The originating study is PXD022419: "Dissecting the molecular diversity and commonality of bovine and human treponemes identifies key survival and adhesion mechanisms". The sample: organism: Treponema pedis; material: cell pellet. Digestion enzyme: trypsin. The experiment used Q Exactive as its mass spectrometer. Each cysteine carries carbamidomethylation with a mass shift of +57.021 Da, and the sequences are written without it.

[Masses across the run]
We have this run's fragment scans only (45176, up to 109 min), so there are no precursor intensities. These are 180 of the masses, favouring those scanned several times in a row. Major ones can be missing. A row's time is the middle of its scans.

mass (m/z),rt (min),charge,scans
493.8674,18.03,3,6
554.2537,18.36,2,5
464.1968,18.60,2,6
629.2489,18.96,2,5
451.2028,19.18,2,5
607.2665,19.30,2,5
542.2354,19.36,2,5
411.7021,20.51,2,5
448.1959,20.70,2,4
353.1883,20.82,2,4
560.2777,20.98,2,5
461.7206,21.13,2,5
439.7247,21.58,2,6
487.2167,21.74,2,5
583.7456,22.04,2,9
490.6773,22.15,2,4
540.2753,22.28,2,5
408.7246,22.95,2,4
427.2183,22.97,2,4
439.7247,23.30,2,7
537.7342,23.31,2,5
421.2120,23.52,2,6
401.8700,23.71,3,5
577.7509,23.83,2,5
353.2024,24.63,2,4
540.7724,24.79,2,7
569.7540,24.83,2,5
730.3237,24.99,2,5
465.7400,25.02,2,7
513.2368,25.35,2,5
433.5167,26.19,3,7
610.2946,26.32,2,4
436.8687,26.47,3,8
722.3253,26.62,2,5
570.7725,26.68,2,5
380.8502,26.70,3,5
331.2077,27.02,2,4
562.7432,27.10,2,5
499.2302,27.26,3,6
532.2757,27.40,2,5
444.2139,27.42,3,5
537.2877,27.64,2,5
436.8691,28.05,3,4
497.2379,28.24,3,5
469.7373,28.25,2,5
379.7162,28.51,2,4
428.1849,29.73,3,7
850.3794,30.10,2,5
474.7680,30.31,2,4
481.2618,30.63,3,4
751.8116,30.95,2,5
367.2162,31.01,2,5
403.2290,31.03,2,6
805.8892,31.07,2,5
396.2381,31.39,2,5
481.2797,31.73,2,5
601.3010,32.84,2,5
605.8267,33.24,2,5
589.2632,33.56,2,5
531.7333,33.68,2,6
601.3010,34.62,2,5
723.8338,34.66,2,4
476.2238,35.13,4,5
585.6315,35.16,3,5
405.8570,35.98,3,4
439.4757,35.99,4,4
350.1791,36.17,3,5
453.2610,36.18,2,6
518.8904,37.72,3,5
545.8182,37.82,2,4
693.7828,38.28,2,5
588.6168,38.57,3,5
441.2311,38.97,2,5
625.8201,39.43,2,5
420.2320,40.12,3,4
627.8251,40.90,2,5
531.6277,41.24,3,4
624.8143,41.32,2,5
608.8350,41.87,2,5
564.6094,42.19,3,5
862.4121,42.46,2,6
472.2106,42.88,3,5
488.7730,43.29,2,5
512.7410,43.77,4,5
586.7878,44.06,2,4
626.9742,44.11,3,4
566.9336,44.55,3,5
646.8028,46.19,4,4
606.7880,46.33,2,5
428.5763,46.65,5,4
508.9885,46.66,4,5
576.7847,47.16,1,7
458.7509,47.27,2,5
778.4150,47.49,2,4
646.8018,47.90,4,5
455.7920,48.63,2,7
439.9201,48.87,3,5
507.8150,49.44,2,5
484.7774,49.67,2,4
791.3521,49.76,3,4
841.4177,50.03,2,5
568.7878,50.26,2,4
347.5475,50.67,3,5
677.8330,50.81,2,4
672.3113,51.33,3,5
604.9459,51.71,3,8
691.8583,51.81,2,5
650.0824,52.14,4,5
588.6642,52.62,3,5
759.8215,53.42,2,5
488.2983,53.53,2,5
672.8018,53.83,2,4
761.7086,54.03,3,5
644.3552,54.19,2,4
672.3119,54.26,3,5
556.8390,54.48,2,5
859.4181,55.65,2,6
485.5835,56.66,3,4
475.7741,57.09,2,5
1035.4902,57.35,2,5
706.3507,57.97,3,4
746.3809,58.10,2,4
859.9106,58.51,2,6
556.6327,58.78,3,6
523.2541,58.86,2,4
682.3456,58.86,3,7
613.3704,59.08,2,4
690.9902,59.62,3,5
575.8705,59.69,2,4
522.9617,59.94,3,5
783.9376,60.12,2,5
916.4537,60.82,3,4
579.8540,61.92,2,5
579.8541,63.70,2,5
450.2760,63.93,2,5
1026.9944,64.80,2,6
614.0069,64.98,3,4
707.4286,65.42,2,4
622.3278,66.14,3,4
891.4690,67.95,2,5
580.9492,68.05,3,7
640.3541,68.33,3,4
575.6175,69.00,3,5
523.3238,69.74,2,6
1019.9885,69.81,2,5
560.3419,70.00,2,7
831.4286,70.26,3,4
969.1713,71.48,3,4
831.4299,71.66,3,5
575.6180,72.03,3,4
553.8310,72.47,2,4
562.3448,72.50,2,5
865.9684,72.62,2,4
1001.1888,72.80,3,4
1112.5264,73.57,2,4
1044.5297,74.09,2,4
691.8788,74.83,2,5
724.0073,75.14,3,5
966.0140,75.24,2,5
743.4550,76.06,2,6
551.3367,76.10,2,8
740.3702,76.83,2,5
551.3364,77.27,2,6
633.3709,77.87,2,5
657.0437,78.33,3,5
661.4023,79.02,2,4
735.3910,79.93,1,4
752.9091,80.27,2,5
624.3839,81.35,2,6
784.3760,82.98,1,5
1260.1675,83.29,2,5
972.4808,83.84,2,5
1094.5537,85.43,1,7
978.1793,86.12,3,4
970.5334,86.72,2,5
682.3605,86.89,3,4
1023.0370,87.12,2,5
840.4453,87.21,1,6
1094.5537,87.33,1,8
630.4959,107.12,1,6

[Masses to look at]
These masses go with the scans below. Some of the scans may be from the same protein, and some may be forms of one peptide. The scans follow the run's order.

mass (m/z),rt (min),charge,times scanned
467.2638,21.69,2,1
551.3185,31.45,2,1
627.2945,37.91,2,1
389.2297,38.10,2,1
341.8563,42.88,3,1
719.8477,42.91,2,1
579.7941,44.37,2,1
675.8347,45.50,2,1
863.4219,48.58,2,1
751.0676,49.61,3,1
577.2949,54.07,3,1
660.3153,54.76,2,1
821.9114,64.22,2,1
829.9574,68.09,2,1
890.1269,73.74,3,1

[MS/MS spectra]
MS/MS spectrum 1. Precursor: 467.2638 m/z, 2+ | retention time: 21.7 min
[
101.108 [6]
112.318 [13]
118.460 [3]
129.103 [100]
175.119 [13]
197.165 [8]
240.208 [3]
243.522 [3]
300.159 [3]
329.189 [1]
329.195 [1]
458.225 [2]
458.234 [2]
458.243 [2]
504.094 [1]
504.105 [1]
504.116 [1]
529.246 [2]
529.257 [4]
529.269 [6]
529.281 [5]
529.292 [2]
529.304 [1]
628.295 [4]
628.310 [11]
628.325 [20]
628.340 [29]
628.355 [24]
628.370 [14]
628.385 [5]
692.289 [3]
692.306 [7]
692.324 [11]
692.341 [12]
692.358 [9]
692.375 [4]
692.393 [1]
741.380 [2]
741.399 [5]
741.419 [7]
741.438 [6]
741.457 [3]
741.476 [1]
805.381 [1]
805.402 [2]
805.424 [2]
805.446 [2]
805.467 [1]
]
Fragment assignments: 175.12 -> y1 | 692.34 -> y5 | 805.42 -> y6 | 628.37 -> b5 | 741.40 -> b6-H2O | 101.11 -> a1
Assignment: KIEEKMR
Conf.: 70%
Alternatives: KIVAEAM[Oxidation]R, 5%
From: Nucleoside kinase (FUT82_08675, A0AAE6ITP5, Treponema phagedenis), if the peptide is right

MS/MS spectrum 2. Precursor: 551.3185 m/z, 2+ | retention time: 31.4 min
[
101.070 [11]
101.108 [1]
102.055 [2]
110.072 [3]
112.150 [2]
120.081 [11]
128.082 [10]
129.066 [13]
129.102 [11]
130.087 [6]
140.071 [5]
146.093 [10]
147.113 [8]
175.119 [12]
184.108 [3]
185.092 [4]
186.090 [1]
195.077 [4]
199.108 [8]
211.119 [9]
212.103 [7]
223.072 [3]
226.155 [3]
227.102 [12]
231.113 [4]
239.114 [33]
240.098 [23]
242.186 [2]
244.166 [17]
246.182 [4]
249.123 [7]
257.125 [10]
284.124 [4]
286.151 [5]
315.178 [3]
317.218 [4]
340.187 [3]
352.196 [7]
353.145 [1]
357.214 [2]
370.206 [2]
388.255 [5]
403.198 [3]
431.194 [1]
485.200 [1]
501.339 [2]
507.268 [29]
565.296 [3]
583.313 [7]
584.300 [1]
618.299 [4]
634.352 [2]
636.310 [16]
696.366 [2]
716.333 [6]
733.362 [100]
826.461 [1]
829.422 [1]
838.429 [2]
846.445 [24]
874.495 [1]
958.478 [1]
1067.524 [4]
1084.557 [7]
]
Fragment assignments: 147.11 -> y1 | 246.18 -> y2 | 317.22 -> y3 | 388.26 -> y4 | 501.34 -> y5 | 129.10 -> y1-H2O | 130.09 -> y1-NH3 | 212.10 -> b2-H2O | 284.12 -> b3-NH3 | 485.20 -> b5-NH3 | 696.37 -> b7-H2O | 101.07 -> a1 | 101.11 -> Imm-K
Assignment: QTANSVIAAVK
Conf.: 90%
From: TPM domain-containing protein (TPE_2494, S6A500, Treponema pedis)
Probable second peptide in the scan: QQLPEGFQR/2 at m/z 551.79, with 175.12 -> y1 | 257.13 -> b2 | 370.21 -> b3 | 507.27 -> y4 | 636.31 -> y5 | 733.36 -> y6 | 846.45 -> y7

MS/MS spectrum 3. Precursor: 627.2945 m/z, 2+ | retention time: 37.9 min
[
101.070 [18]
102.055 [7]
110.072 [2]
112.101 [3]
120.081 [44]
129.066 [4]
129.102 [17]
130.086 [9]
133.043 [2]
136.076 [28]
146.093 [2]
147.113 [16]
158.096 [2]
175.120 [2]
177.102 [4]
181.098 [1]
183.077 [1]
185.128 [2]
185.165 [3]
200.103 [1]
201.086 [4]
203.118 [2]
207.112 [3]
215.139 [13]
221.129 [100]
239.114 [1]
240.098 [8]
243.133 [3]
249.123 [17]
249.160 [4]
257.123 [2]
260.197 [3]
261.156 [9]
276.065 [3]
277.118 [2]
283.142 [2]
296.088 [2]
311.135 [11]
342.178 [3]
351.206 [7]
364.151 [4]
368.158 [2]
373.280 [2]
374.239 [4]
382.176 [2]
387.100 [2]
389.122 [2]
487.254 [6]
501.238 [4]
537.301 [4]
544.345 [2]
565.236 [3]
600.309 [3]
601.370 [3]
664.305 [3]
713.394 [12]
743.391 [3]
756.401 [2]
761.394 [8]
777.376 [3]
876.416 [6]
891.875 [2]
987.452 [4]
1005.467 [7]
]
Fragment assignments: 147.11 -> y1 | 260.20 -> y2 | 373.28 -> y3 | 544.35 -> y5 | 601.37 -> y6 | 761.39 -> y7 | 876.42 -> y8 | 1005.47 -> y9 | 249.12 -> b2 | 129.10 -> y1-H2O | 130.09 -> y1-NH3 | 987.45 -> y9-H2O | 221.13 -> a2 | 276.07 -> internal DC | 277.12 -> internal FE | 342.18 -> internal GGNI | 389.12 -> internal CGGN | 102.06 -> Imm-E | 120.08 -> Imm-F | 133.04 -> Imm-C(cam)
Assignment: TFEDCGGNILK
Conf.: 99%
From: Glycoside hydrolase (TPE_1105, S6A3J0, Treponema pedis)

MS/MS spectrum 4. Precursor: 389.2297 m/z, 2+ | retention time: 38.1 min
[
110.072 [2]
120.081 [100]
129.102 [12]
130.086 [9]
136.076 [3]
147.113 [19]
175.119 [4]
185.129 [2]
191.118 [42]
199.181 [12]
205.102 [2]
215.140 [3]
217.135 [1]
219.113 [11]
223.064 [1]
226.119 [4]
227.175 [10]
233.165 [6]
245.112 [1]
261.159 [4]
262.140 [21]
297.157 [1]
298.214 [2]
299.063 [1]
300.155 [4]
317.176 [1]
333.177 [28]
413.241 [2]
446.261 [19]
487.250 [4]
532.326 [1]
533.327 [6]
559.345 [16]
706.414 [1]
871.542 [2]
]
Fragment assignments: 147.11 -> y1 | 262.14 -> y2 | 333.18 -> y3 | 446.26 -> y4 | 559.35 -> y5 | 706.41 -> y6 | 219.11 -> b2 | 129.10 -> y1-H2O | 130.09 -> y1-NH3 | 245.11 -> y2-NH3 | 191.12 -> a2 | 185.13 -> internal LA | 199.18 -> internal LL-CO | 227.18 -> internal LL | 233.17 -> internal FL-CO | 261.16 -> internal FL | 298.21 -> internal LLA | 300.16 -> internal LAD | 413.24 -> internal LLAD | 120.08 -> Imm-F
Assignment: AFLLADK
Conf.: 99%
From: Glycoside hydrolase (TPE_1105, S6A3J0, Treponema pedis)

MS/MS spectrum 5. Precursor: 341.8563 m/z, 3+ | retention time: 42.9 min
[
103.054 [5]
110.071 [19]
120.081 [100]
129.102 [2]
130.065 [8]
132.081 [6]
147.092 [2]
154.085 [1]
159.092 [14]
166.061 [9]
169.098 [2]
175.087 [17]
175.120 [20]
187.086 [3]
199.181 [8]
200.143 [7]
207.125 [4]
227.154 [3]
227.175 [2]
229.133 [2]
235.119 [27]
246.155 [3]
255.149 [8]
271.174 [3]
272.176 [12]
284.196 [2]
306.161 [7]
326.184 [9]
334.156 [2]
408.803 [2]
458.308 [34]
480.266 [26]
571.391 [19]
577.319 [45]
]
Fragment assignments: 175.12 -> y1 | 246.16 -> y2 | 480.27 -> y4 | 577.32 -> y5 | 334.16 -> b2 | 229.13 -> y2-NH3 | 326.18 -> y3-NH3 | 306.16 -> a2 | 169.10 -> internal PA | 207.13 -> internal PH-CO | 235.12 -> internal PH | 110.07 -> Imm-H | 120.08 -> Imm-F | 159.09 -> Imm-W
Assignment: FWLPHPAR
Conf.: 98%
From: TPM domain-containing protein (TPE_2494, S6A500, Treponema pedis)

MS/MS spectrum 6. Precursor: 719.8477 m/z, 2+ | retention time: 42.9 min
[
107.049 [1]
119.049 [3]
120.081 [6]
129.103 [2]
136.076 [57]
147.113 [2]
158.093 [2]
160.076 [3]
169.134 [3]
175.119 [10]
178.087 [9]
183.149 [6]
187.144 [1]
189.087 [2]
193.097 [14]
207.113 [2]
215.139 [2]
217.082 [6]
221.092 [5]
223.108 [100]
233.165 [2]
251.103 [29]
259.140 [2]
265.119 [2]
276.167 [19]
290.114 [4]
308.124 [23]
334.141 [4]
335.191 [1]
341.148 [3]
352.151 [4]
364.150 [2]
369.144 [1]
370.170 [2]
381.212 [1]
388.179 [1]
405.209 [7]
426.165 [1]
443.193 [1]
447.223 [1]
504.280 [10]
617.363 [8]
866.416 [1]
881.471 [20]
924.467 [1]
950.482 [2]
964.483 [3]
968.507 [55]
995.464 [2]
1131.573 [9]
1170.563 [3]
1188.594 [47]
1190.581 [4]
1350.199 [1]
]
Fragment assignments: 175.12 -> y1 | 276.17 -> y2 | 405.21 -> y3 | 504.28 -> y4 | 617.36 -> y5 | 881.47 -> y7 | 968.51 -> y8 | 1131.57 -> y9 | 1188.59 -> y10 | 251.10 -> b2 | 308.12 -> b3 | 158.09 -> y1-NH3 | 259.14 -> y2-NH3 | 388.18 -> y3-NH3 | 290.11 -> b3-H2O | 223.11 -> a2 | 187.14 -> internal TL-CO | 193.10 -> internal YG-CO | 215.14 -> internal TL | 221.09 -> internal YG | 265.12 -> internal YT | 334.14 -> internal SYT-H2O | 352.15 -> internal SYT | 136.08 -> Imm-Y
Assignment: SYGYSYTLVETR
Conf.: 99%
From: Glycoside hydrolase (TPE_1105, S6A3J0, Treponema pedis)

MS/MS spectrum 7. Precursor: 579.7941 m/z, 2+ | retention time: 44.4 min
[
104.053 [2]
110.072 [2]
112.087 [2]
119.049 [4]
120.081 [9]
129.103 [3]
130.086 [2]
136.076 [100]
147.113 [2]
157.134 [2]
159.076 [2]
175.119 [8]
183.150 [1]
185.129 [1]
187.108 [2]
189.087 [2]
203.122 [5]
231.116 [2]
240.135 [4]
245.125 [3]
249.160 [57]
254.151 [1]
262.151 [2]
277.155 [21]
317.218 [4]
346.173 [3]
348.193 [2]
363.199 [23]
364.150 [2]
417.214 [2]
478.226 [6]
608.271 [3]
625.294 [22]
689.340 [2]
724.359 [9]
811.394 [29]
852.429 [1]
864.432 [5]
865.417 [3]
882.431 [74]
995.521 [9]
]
Fragment assignments: 175.12 -> y1 | 262.15 -> y2 | 363.20 -> y3 | 478.23 -> y4 | 625.29 -> y5 | 724.36 -> y6 | 811.39 -> y7 | 882.43 -> y8 | 995.52 -> y9 | 277.16 -> b2 | 348.19 -> b3 | 245.13 -> y2-NH3 | 346.17 -> y3-NH3 | 608.27 -> y5-NH3 | 417.21 -> b4-H2O | 249.16 -> a2 | 157.13 -> internal LA-CO | 159.08 -> internal AS | 185.13 -> internal LA | 187.11 -> internal SV | 189.09 -> internal TS | 364.15 -> internal FDT | 112.09 -> Imm-R-NH3 | 120.08 -> Imm-F | 136.08 -> Imm-Y
Assignment: YLASVFDTSR
Conf.: 99%
From: Glycoside hydrolase (TPE_1105, S6A3J0, Treponema pedis)

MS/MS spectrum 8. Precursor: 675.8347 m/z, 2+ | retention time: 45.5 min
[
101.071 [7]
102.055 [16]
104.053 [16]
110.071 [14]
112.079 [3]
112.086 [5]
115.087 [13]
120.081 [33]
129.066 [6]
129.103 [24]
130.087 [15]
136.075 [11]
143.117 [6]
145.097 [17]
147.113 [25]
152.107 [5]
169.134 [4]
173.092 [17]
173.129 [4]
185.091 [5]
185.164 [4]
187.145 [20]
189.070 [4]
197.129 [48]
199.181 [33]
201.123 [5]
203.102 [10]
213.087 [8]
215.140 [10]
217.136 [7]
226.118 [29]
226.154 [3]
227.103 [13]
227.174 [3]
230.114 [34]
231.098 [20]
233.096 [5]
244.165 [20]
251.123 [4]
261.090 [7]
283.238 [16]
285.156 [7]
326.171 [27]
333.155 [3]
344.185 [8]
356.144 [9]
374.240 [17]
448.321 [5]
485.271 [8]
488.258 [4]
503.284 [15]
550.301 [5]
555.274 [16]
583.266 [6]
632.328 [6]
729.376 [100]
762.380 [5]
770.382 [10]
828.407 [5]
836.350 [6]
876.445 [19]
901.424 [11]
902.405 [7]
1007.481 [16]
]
Fragment assignments: 147.11 -> y1 | 374.24 -> y4 | 503.28 -> y5 | 632.33 -> y6 | 729.38 -> y7 | 876.45 -> y8 | 1007.48 -> y9 | 215.14 -> b2 | 344.19 -> b3 | 129.10 -> y1-H2O | 130.09 -> y1-NH3 | 485.27 -> y5-H2O | 197.13 -> b2-H2O | 326.17 -> b3-H2O | 187.15 -> a2 | 203.10 -> internal TE-CO | 213.09 -> internal TE-H2O | 227.10 -> internal PE | 231.10 -> internal TE | 233.10 -> internal EM-CO | 261.09 -> internal EM | 356.14 -> internal PEE | 102.06 -> Imm-E | 104.05 -> Imm-M | 120.08 -> Imm-F
Assignment: LTEMFPEEGGLK
Conf.: 99%
From: Glycoside hydrolase (TPE_1105, S6A3J0, Treponema pedis)

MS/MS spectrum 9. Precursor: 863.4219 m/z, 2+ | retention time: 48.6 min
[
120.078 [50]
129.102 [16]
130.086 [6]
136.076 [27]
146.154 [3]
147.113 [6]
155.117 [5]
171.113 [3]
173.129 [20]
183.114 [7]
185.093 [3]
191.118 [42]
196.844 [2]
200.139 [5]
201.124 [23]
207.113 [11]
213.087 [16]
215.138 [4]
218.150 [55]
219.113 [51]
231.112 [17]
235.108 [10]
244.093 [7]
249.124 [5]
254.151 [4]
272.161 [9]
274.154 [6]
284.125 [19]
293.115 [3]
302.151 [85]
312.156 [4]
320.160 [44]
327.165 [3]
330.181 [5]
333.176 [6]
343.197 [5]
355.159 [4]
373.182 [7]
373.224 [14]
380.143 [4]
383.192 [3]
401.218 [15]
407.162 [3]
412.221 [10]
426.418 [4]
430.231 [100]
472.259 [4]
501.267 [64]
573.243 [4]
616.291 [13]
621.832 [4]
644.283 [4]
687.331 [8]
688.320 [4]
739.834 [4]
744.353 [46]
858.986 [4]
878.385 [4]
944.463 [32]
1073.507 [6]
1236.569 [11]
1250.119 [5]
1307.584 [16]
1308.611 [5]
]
Fragment assignments: 147.11 -> y1 | 218.15 -> y2 | 333.18 -> y3 | 430.23 -> y4 | 501.27 -> y5 | 616.29 -> y6 | 687.33 -> y7 | 744.35 -> y8 | 944.46 -> y10 | 1073.51 -> y11 | 1236.57 -> y12 | 219.11 -> b2 | 320.16 -> b3 | 129.10 -> y1-H2O | 130.09 -> y1-NH3 | 200.14 -> y2-H2O | 201.12 -> y2-NH3 | 412.22 -> y4-H2O | 302.15 -> b3-H2O | 401.22 -> b4-H2O | 472.26 -> b5-H2O | 191.12 -> a2 | 171.11 -> internal VA | 185.09 -> internal PD-CO | 207.11 -> internal AY-CO | 213.09 -> internal PD | 231.11 -> internal FT-H2O | 235.11 -> internal AY | 244.09 -> internal GAD | 249.12 -> internal FT | 254.15 -> internal TVA-H2O | 272.16 -> internal TVA | 284.13 -> internal DAP | 293.12 -> internal YE | 355.16 -> internal ADAP | 380.14 -> internal YES | 120.08 -> Imm-F | 136.08 -> Imm-Y
Assignment: AFTVAYESLGADAPDAK
Conf.: 99%
From: Glycoside hydrolase (TPE_1105, S6A3J0, Treponema pedis)

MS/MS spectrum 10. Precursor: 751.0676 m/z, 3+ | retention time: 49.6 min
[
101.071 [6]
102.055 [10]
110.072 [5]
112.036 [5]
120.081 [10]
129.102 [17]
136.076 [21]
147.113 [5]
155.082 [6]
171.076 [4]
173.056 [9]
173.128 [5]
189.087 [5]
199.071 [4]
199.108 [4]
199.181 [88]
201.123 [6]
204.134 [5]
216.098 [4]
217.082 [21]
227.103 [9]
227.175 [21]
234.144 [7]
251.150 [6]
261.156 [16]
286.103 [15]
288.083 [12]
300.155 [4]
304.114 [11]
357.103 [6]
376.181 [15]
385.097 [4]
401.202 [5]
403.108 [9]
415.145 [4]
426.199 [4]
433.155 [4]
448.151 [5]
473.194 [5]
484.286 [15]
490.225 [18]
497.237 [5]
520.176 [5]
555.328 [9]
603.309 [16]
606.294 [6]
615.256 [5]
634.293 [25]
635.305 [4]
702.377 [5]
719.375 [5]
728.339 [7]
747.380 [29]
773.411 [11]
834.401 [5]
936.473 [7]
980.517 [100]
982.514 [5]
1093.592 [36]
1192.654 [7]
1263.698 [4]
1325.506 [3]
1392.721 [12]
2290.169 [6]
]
Fragment assignments: 147.11 -> y1 | 234.14 -> y2 | 484.29 -> y4 | 555.33 -> y5 | 980.52 -> y9 | 1093.59 -> y10 | 1192.65 -> y11 | 1263.70 -> y12 | 1392.72 -> y13 | 227.18 -> b2 | 129.10 -> y1-H2O | 728.34 -> b7-H2O | 199.18 -> a2 | 173.13 -> internal IS-CO | 189.09 -> internal SE-CO | 199.07 -> internal SE-H2O | 199.11 -> internal PE-CO | 201.12 -> internal IS | 217.08 -> internal SE | 227.10 -> internal PE | 251.15 -> internal HI | 286.10 -> internal SES-H2O | 300.16 -> internal EAV | 304.11 -> internal SES | 401.20 -> internal SIEA | 426.20 -> internal PEQA | 433.16 -> internal SESE | 497.24 -> internal PEQAA | 634.29 -> internal PEQAAH | 101.07 -> Imm-Q | 102.06 -> Imm-E | 110.07 -> Imm-H
Assignment: LISESESIEAVLPEQAAHISK
Conf.: 99%
From: Glycoside hydrolase (TPE_1105, S6A3J0, Treponema pedis)

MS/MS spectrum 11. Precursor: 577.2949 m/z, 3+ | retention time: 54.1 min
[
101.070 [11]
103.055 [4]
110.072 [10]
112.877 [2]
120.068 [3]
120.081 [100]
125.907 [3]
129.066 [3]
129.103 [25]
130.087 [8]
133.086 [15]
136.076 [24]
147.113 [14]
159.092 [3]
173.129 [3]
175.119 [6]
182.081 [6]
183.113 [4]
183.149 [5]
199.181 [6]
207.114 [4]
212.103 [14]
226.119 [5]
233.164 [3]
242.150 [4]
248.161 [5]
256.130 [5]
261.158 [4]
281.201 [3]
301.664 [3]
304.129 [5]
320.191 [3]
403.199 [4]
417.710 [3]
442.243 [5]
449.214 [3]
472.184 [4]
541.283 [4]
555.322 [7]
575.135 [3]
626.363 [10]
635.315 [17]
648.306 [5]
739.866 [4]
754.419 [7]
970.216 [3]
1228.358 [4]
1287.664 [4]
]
Fragment assignments: none made
Assignment: none found

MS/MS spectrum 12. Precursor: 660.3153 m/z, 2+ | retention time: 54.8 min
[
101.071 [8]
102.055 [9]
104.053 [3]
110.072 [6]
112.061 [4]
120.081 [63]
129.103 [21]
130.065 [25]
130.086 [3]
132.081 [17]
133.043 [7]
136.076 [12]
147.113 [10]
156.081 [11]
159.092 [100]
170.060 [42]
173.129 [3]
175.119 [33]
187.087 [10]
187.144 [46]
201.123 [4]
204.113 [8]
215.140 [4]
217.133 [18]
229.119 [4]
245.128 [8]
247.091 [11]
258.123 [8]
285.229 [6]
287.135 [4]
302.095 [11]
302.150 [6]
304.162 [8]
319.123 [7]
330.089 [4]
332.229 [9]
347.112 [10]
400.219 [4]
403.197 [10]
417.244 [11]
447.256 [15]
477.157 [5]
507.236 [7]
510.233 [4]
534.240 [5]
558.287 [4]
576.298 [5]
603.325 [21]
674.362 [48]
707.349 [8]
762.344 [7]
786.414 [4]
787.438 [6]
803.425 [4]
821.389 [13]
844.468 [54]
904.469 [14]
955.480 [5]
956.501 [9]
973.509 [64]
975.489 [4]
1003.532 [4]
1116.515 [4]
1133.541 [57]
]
Fragment assignments: 175.12 -> y1 | 304.16 -> y2 | 417.24 -> y3 | 603.33 -> y4 | 674.36 -> y5 | 787.44 -> y6 | 844.47 -> y7 | 973.51 -> y8 | 1133.54 -> y9 | 287.14 -> y2-NH3 | 400.22 -> y3-NH3 | 1116.52 -> y9-NH3 | 319.12 -> a2 | 258.12 -> internal AW | 102.06 -> Imm-E | 133.04 -> Imm-C(cam) | 159.09 -> Imm-W
Assignment: WCEGIAWIER
Conf.: 99%
From: Glycoside hydrolase (TPE_1105, S6A3J0, Treponema pedis)

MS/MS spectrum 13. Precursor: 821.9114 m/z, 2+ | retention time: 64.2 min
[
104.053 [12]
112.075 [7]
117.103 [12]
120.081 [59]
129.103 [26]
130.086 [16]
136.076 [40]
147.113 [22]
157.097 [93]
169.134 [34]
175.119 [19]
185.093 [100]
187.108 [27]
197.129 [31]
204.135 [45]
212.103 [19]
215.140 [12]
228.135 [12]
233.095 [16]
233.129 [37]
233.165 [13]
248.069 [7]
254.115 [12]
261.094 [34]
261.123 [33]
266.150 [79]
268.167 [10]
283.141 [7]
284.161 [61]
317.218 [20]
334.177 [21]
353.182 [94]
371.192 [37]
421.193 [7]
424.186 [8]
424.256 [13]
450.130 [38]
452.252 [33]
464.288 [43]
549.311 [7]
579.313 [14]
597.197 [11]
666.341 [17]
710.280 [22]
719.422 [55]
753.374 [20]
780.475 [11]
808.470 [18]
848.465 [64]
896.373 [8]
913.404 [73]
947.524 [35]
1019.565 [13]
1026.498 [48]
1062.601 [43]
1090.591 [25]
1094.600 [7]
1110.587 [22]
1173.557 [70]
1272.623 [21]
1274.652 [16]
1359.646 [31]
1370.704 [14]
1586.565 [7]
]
Fragment assignments: 147.11 -> y1 | 204.14 -> y2 | 317.22 -> y3 | 464.29 -> y4 | 579.31 -> y5 | 666.34 -> y6 | 753.37 -> y7 | 913.40 -> y8 | 1026.50 -> y9 | 1173.56 -> y10 | 1272.62 -> y11 | 1359.65 -> y12 | 185.09 -> b2 | 284.16 -> b3 | 371.19 -> b4 | 129.10 -> y1-H2O | 130.09 -> y1-NH3 | 187.11 -> y2-NH3 | 896.37 -> y8-NH3 | 266.15 -> b3-H2O | 353.18 -> b4-H2O | 452.25 -> b5-H2O | 157.10 -> a2 | 169.13 -> internal PV-CO | 197.13 -> internal PV | 248.07 -> internal CS | 334.18 -> internal SVF | 421.19 -> internal FIC | 450.13 -> internal CSSD | 120.08 -> Imm-F
Assignment: SPVSVFICSSDFLGK
Conf.: 99%
From: Glycoside hydrolase (TPE_1105, S6A3J0, Treponema pedis)
Probable second peptide in the scan: VQDVRPIPNAPYYVEGIFNLR/3 at m/z 820.77, with 175.12 -> y1 | 228.14 -> b2 | 549.31 -> y4 | 719.42 -> y6 | 808.47 -> b7 | 848.47 -> y7 | 947.52 -> y8 | 1019.57 -> b9 | 1110.59 -> y9 | 1370.70 -> y11

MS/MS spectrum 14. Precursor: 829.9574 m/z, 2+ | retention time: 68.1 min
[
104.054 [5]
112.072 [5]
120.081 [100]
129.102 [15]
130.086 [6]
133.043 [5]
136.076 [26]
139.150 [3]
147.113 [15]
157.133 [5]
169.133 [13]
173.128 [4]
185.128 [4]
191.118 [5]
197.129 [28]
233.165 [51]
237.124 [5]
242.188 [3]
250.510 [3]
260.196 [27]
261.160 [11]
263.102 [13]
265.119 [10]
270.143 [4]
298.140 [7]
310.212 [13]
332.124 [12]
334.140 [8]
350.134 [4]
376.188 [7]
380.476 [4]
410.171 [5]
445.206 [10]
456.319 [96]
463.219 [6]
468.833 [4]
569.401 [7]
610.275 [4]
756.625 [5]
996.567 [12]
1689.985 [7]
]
Fragment assignments: 147.11 -> y1 | 260.20 -> y2 | 456.32 -> y4 | 569.40 -> y5 | 996.57 -> y8 | 261.16 -> b2 | 376.19 -> b3 | 463.22 -> b4 | 129.10 -> y1-H2O | 130.09 -> y1-NH3 | 242.19 -> y2-H2O | 445.21 -> b4-H2O | 233.17 -> a2 | 169.13 -> internal PV-CO | 197.13 -> internal PV | 237.12 -> internal YT-CO | 263.10 -> internal FD | 265.12 -> internal YT | 310.21 -> internal LPV | 332.12 -> internal FDS-H2O | 350.13 -> internal FDS | 120.08 -> Imm-F | 136.08 -> Imm-Y
Assignment: LFDSLSYTYLPVIK
Conf.: 99%
From: Glycoside hydrolase (TPE_1105, S6A3J0, Treponema pedis)

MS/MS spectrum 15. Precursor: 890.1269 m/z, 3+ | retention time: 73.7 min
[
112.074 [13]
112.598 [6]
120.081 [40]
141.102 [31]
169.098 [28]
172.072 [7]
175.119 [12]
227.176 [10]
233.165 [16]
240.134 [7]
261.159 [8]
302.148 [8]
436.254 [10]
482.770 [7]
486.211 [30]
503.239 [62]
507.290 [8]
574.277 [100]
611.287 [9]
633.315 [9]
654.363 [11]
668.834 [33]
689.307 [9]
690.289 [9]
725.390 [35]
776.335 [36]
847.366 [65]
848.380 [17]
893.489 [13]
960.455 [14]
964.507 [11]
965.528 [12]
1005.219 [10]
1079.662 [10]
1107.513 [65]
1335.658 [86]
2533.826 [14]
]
Fragment assignments: 175.12 -> y1 | 503.24 -> y4 | 574.28 -> y5 | 689.31 -> y6 | 776.34 -> y7 | 847.37 -> y8 | 960.46 -> y9 | 1107.51 -> y10 | 169.10 -> b2 | 507.29 -> b6 | 654.36 -> b7 | 725.39 -> b8 | 893.49 -> b10 | 964.51 -> b11 | 1335.66 -> b15 | 486.21 -> y4-NH3 | 141.10 -> a2 | 172.07 -> internal NG | 227.18 -> internal LI | 233.17 -> internal IF-CO | 240.13 -> internal APA | 261.16 -> internal IF | 436.25 -> internal PPAGI | 120.08 -> Imm-F
Assignment: APPAGIFAPAAAENGLIFLASDAPACR
Conf.: 99%
From: Glycoside hydrolase (TPE_1105, S6A3J0, Treponema pedis)

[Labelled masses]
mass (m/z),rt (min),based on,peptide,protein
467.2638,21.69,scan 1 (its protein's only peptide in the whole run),KIEEKMR (uncertain),"Nucleoside kinase (A0AAE6ITP5), if the peptide is right (rests on one peptide)"
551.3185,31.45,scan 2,QTANSVIAAVK,TPM domain-containing protein (S6A500)
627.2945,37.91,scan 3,TFEDCGGNILK,Glycoside hydrolase (S6A3J0)
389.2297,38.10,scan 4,AFLLADK,Glycoside hydrolase (S6A3J0)
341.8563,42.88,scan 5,FWLPHPAR,TPM domain-containing protein (S6A500)
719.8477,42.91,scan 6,SYGYSYTLVETR,Glycoside hydrolase (S6A3J0)
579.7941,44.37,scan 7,YLASVFDTSR,Glycoside hydrolase (S6A3J0)
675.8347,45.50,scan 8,LTEMFPEEGGLK,Glycoside hydrolase (S6A3J0)
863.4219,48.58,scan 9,AFTVAYESLGADAPDAK,Glycoside hydrolase (S6A3J0)
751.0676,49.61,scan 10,LISESESIEAVLPEQAAHISK,Glycoside hydrolase (S6A3J0)
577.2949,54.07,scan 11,unassigned,-
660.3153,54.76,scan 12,WCEGIAWIER,Glycoside hydrolase (S6A3J0)
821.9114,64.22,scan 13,SPVSVFICSSDFLGK,Glycoside hydrolase (S6A3J0)
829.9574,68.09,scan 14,LFDSLSYTYLPVIK,Glycoside hydrolase (S6A3J0)
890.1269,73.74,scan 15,APPAGIFAPAAAENGLIFLASDAPACR,Glycoside hydrolase (S6A3J0)

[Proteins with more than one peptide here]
- Scans 2 and 5: 2 peptides of TPM domain-containing protein (TPE_2494, S6A500, Treponema pedis). These scans cover residues 80-87 and 191-201 of its 230 residues.
- Scans 3, 4, 6, 7, 8, 9, 10, 12, 13, 14 and 15: 11 peptides of Glycoside hydrolase (TPE_1105, S6A3J0, Treponema pedis). These scans cover residues 30-43, 118-128, 200-245, 275-284, 338-352, 354-363, 367-387, 430-441 and 483-499 of its 523 residues.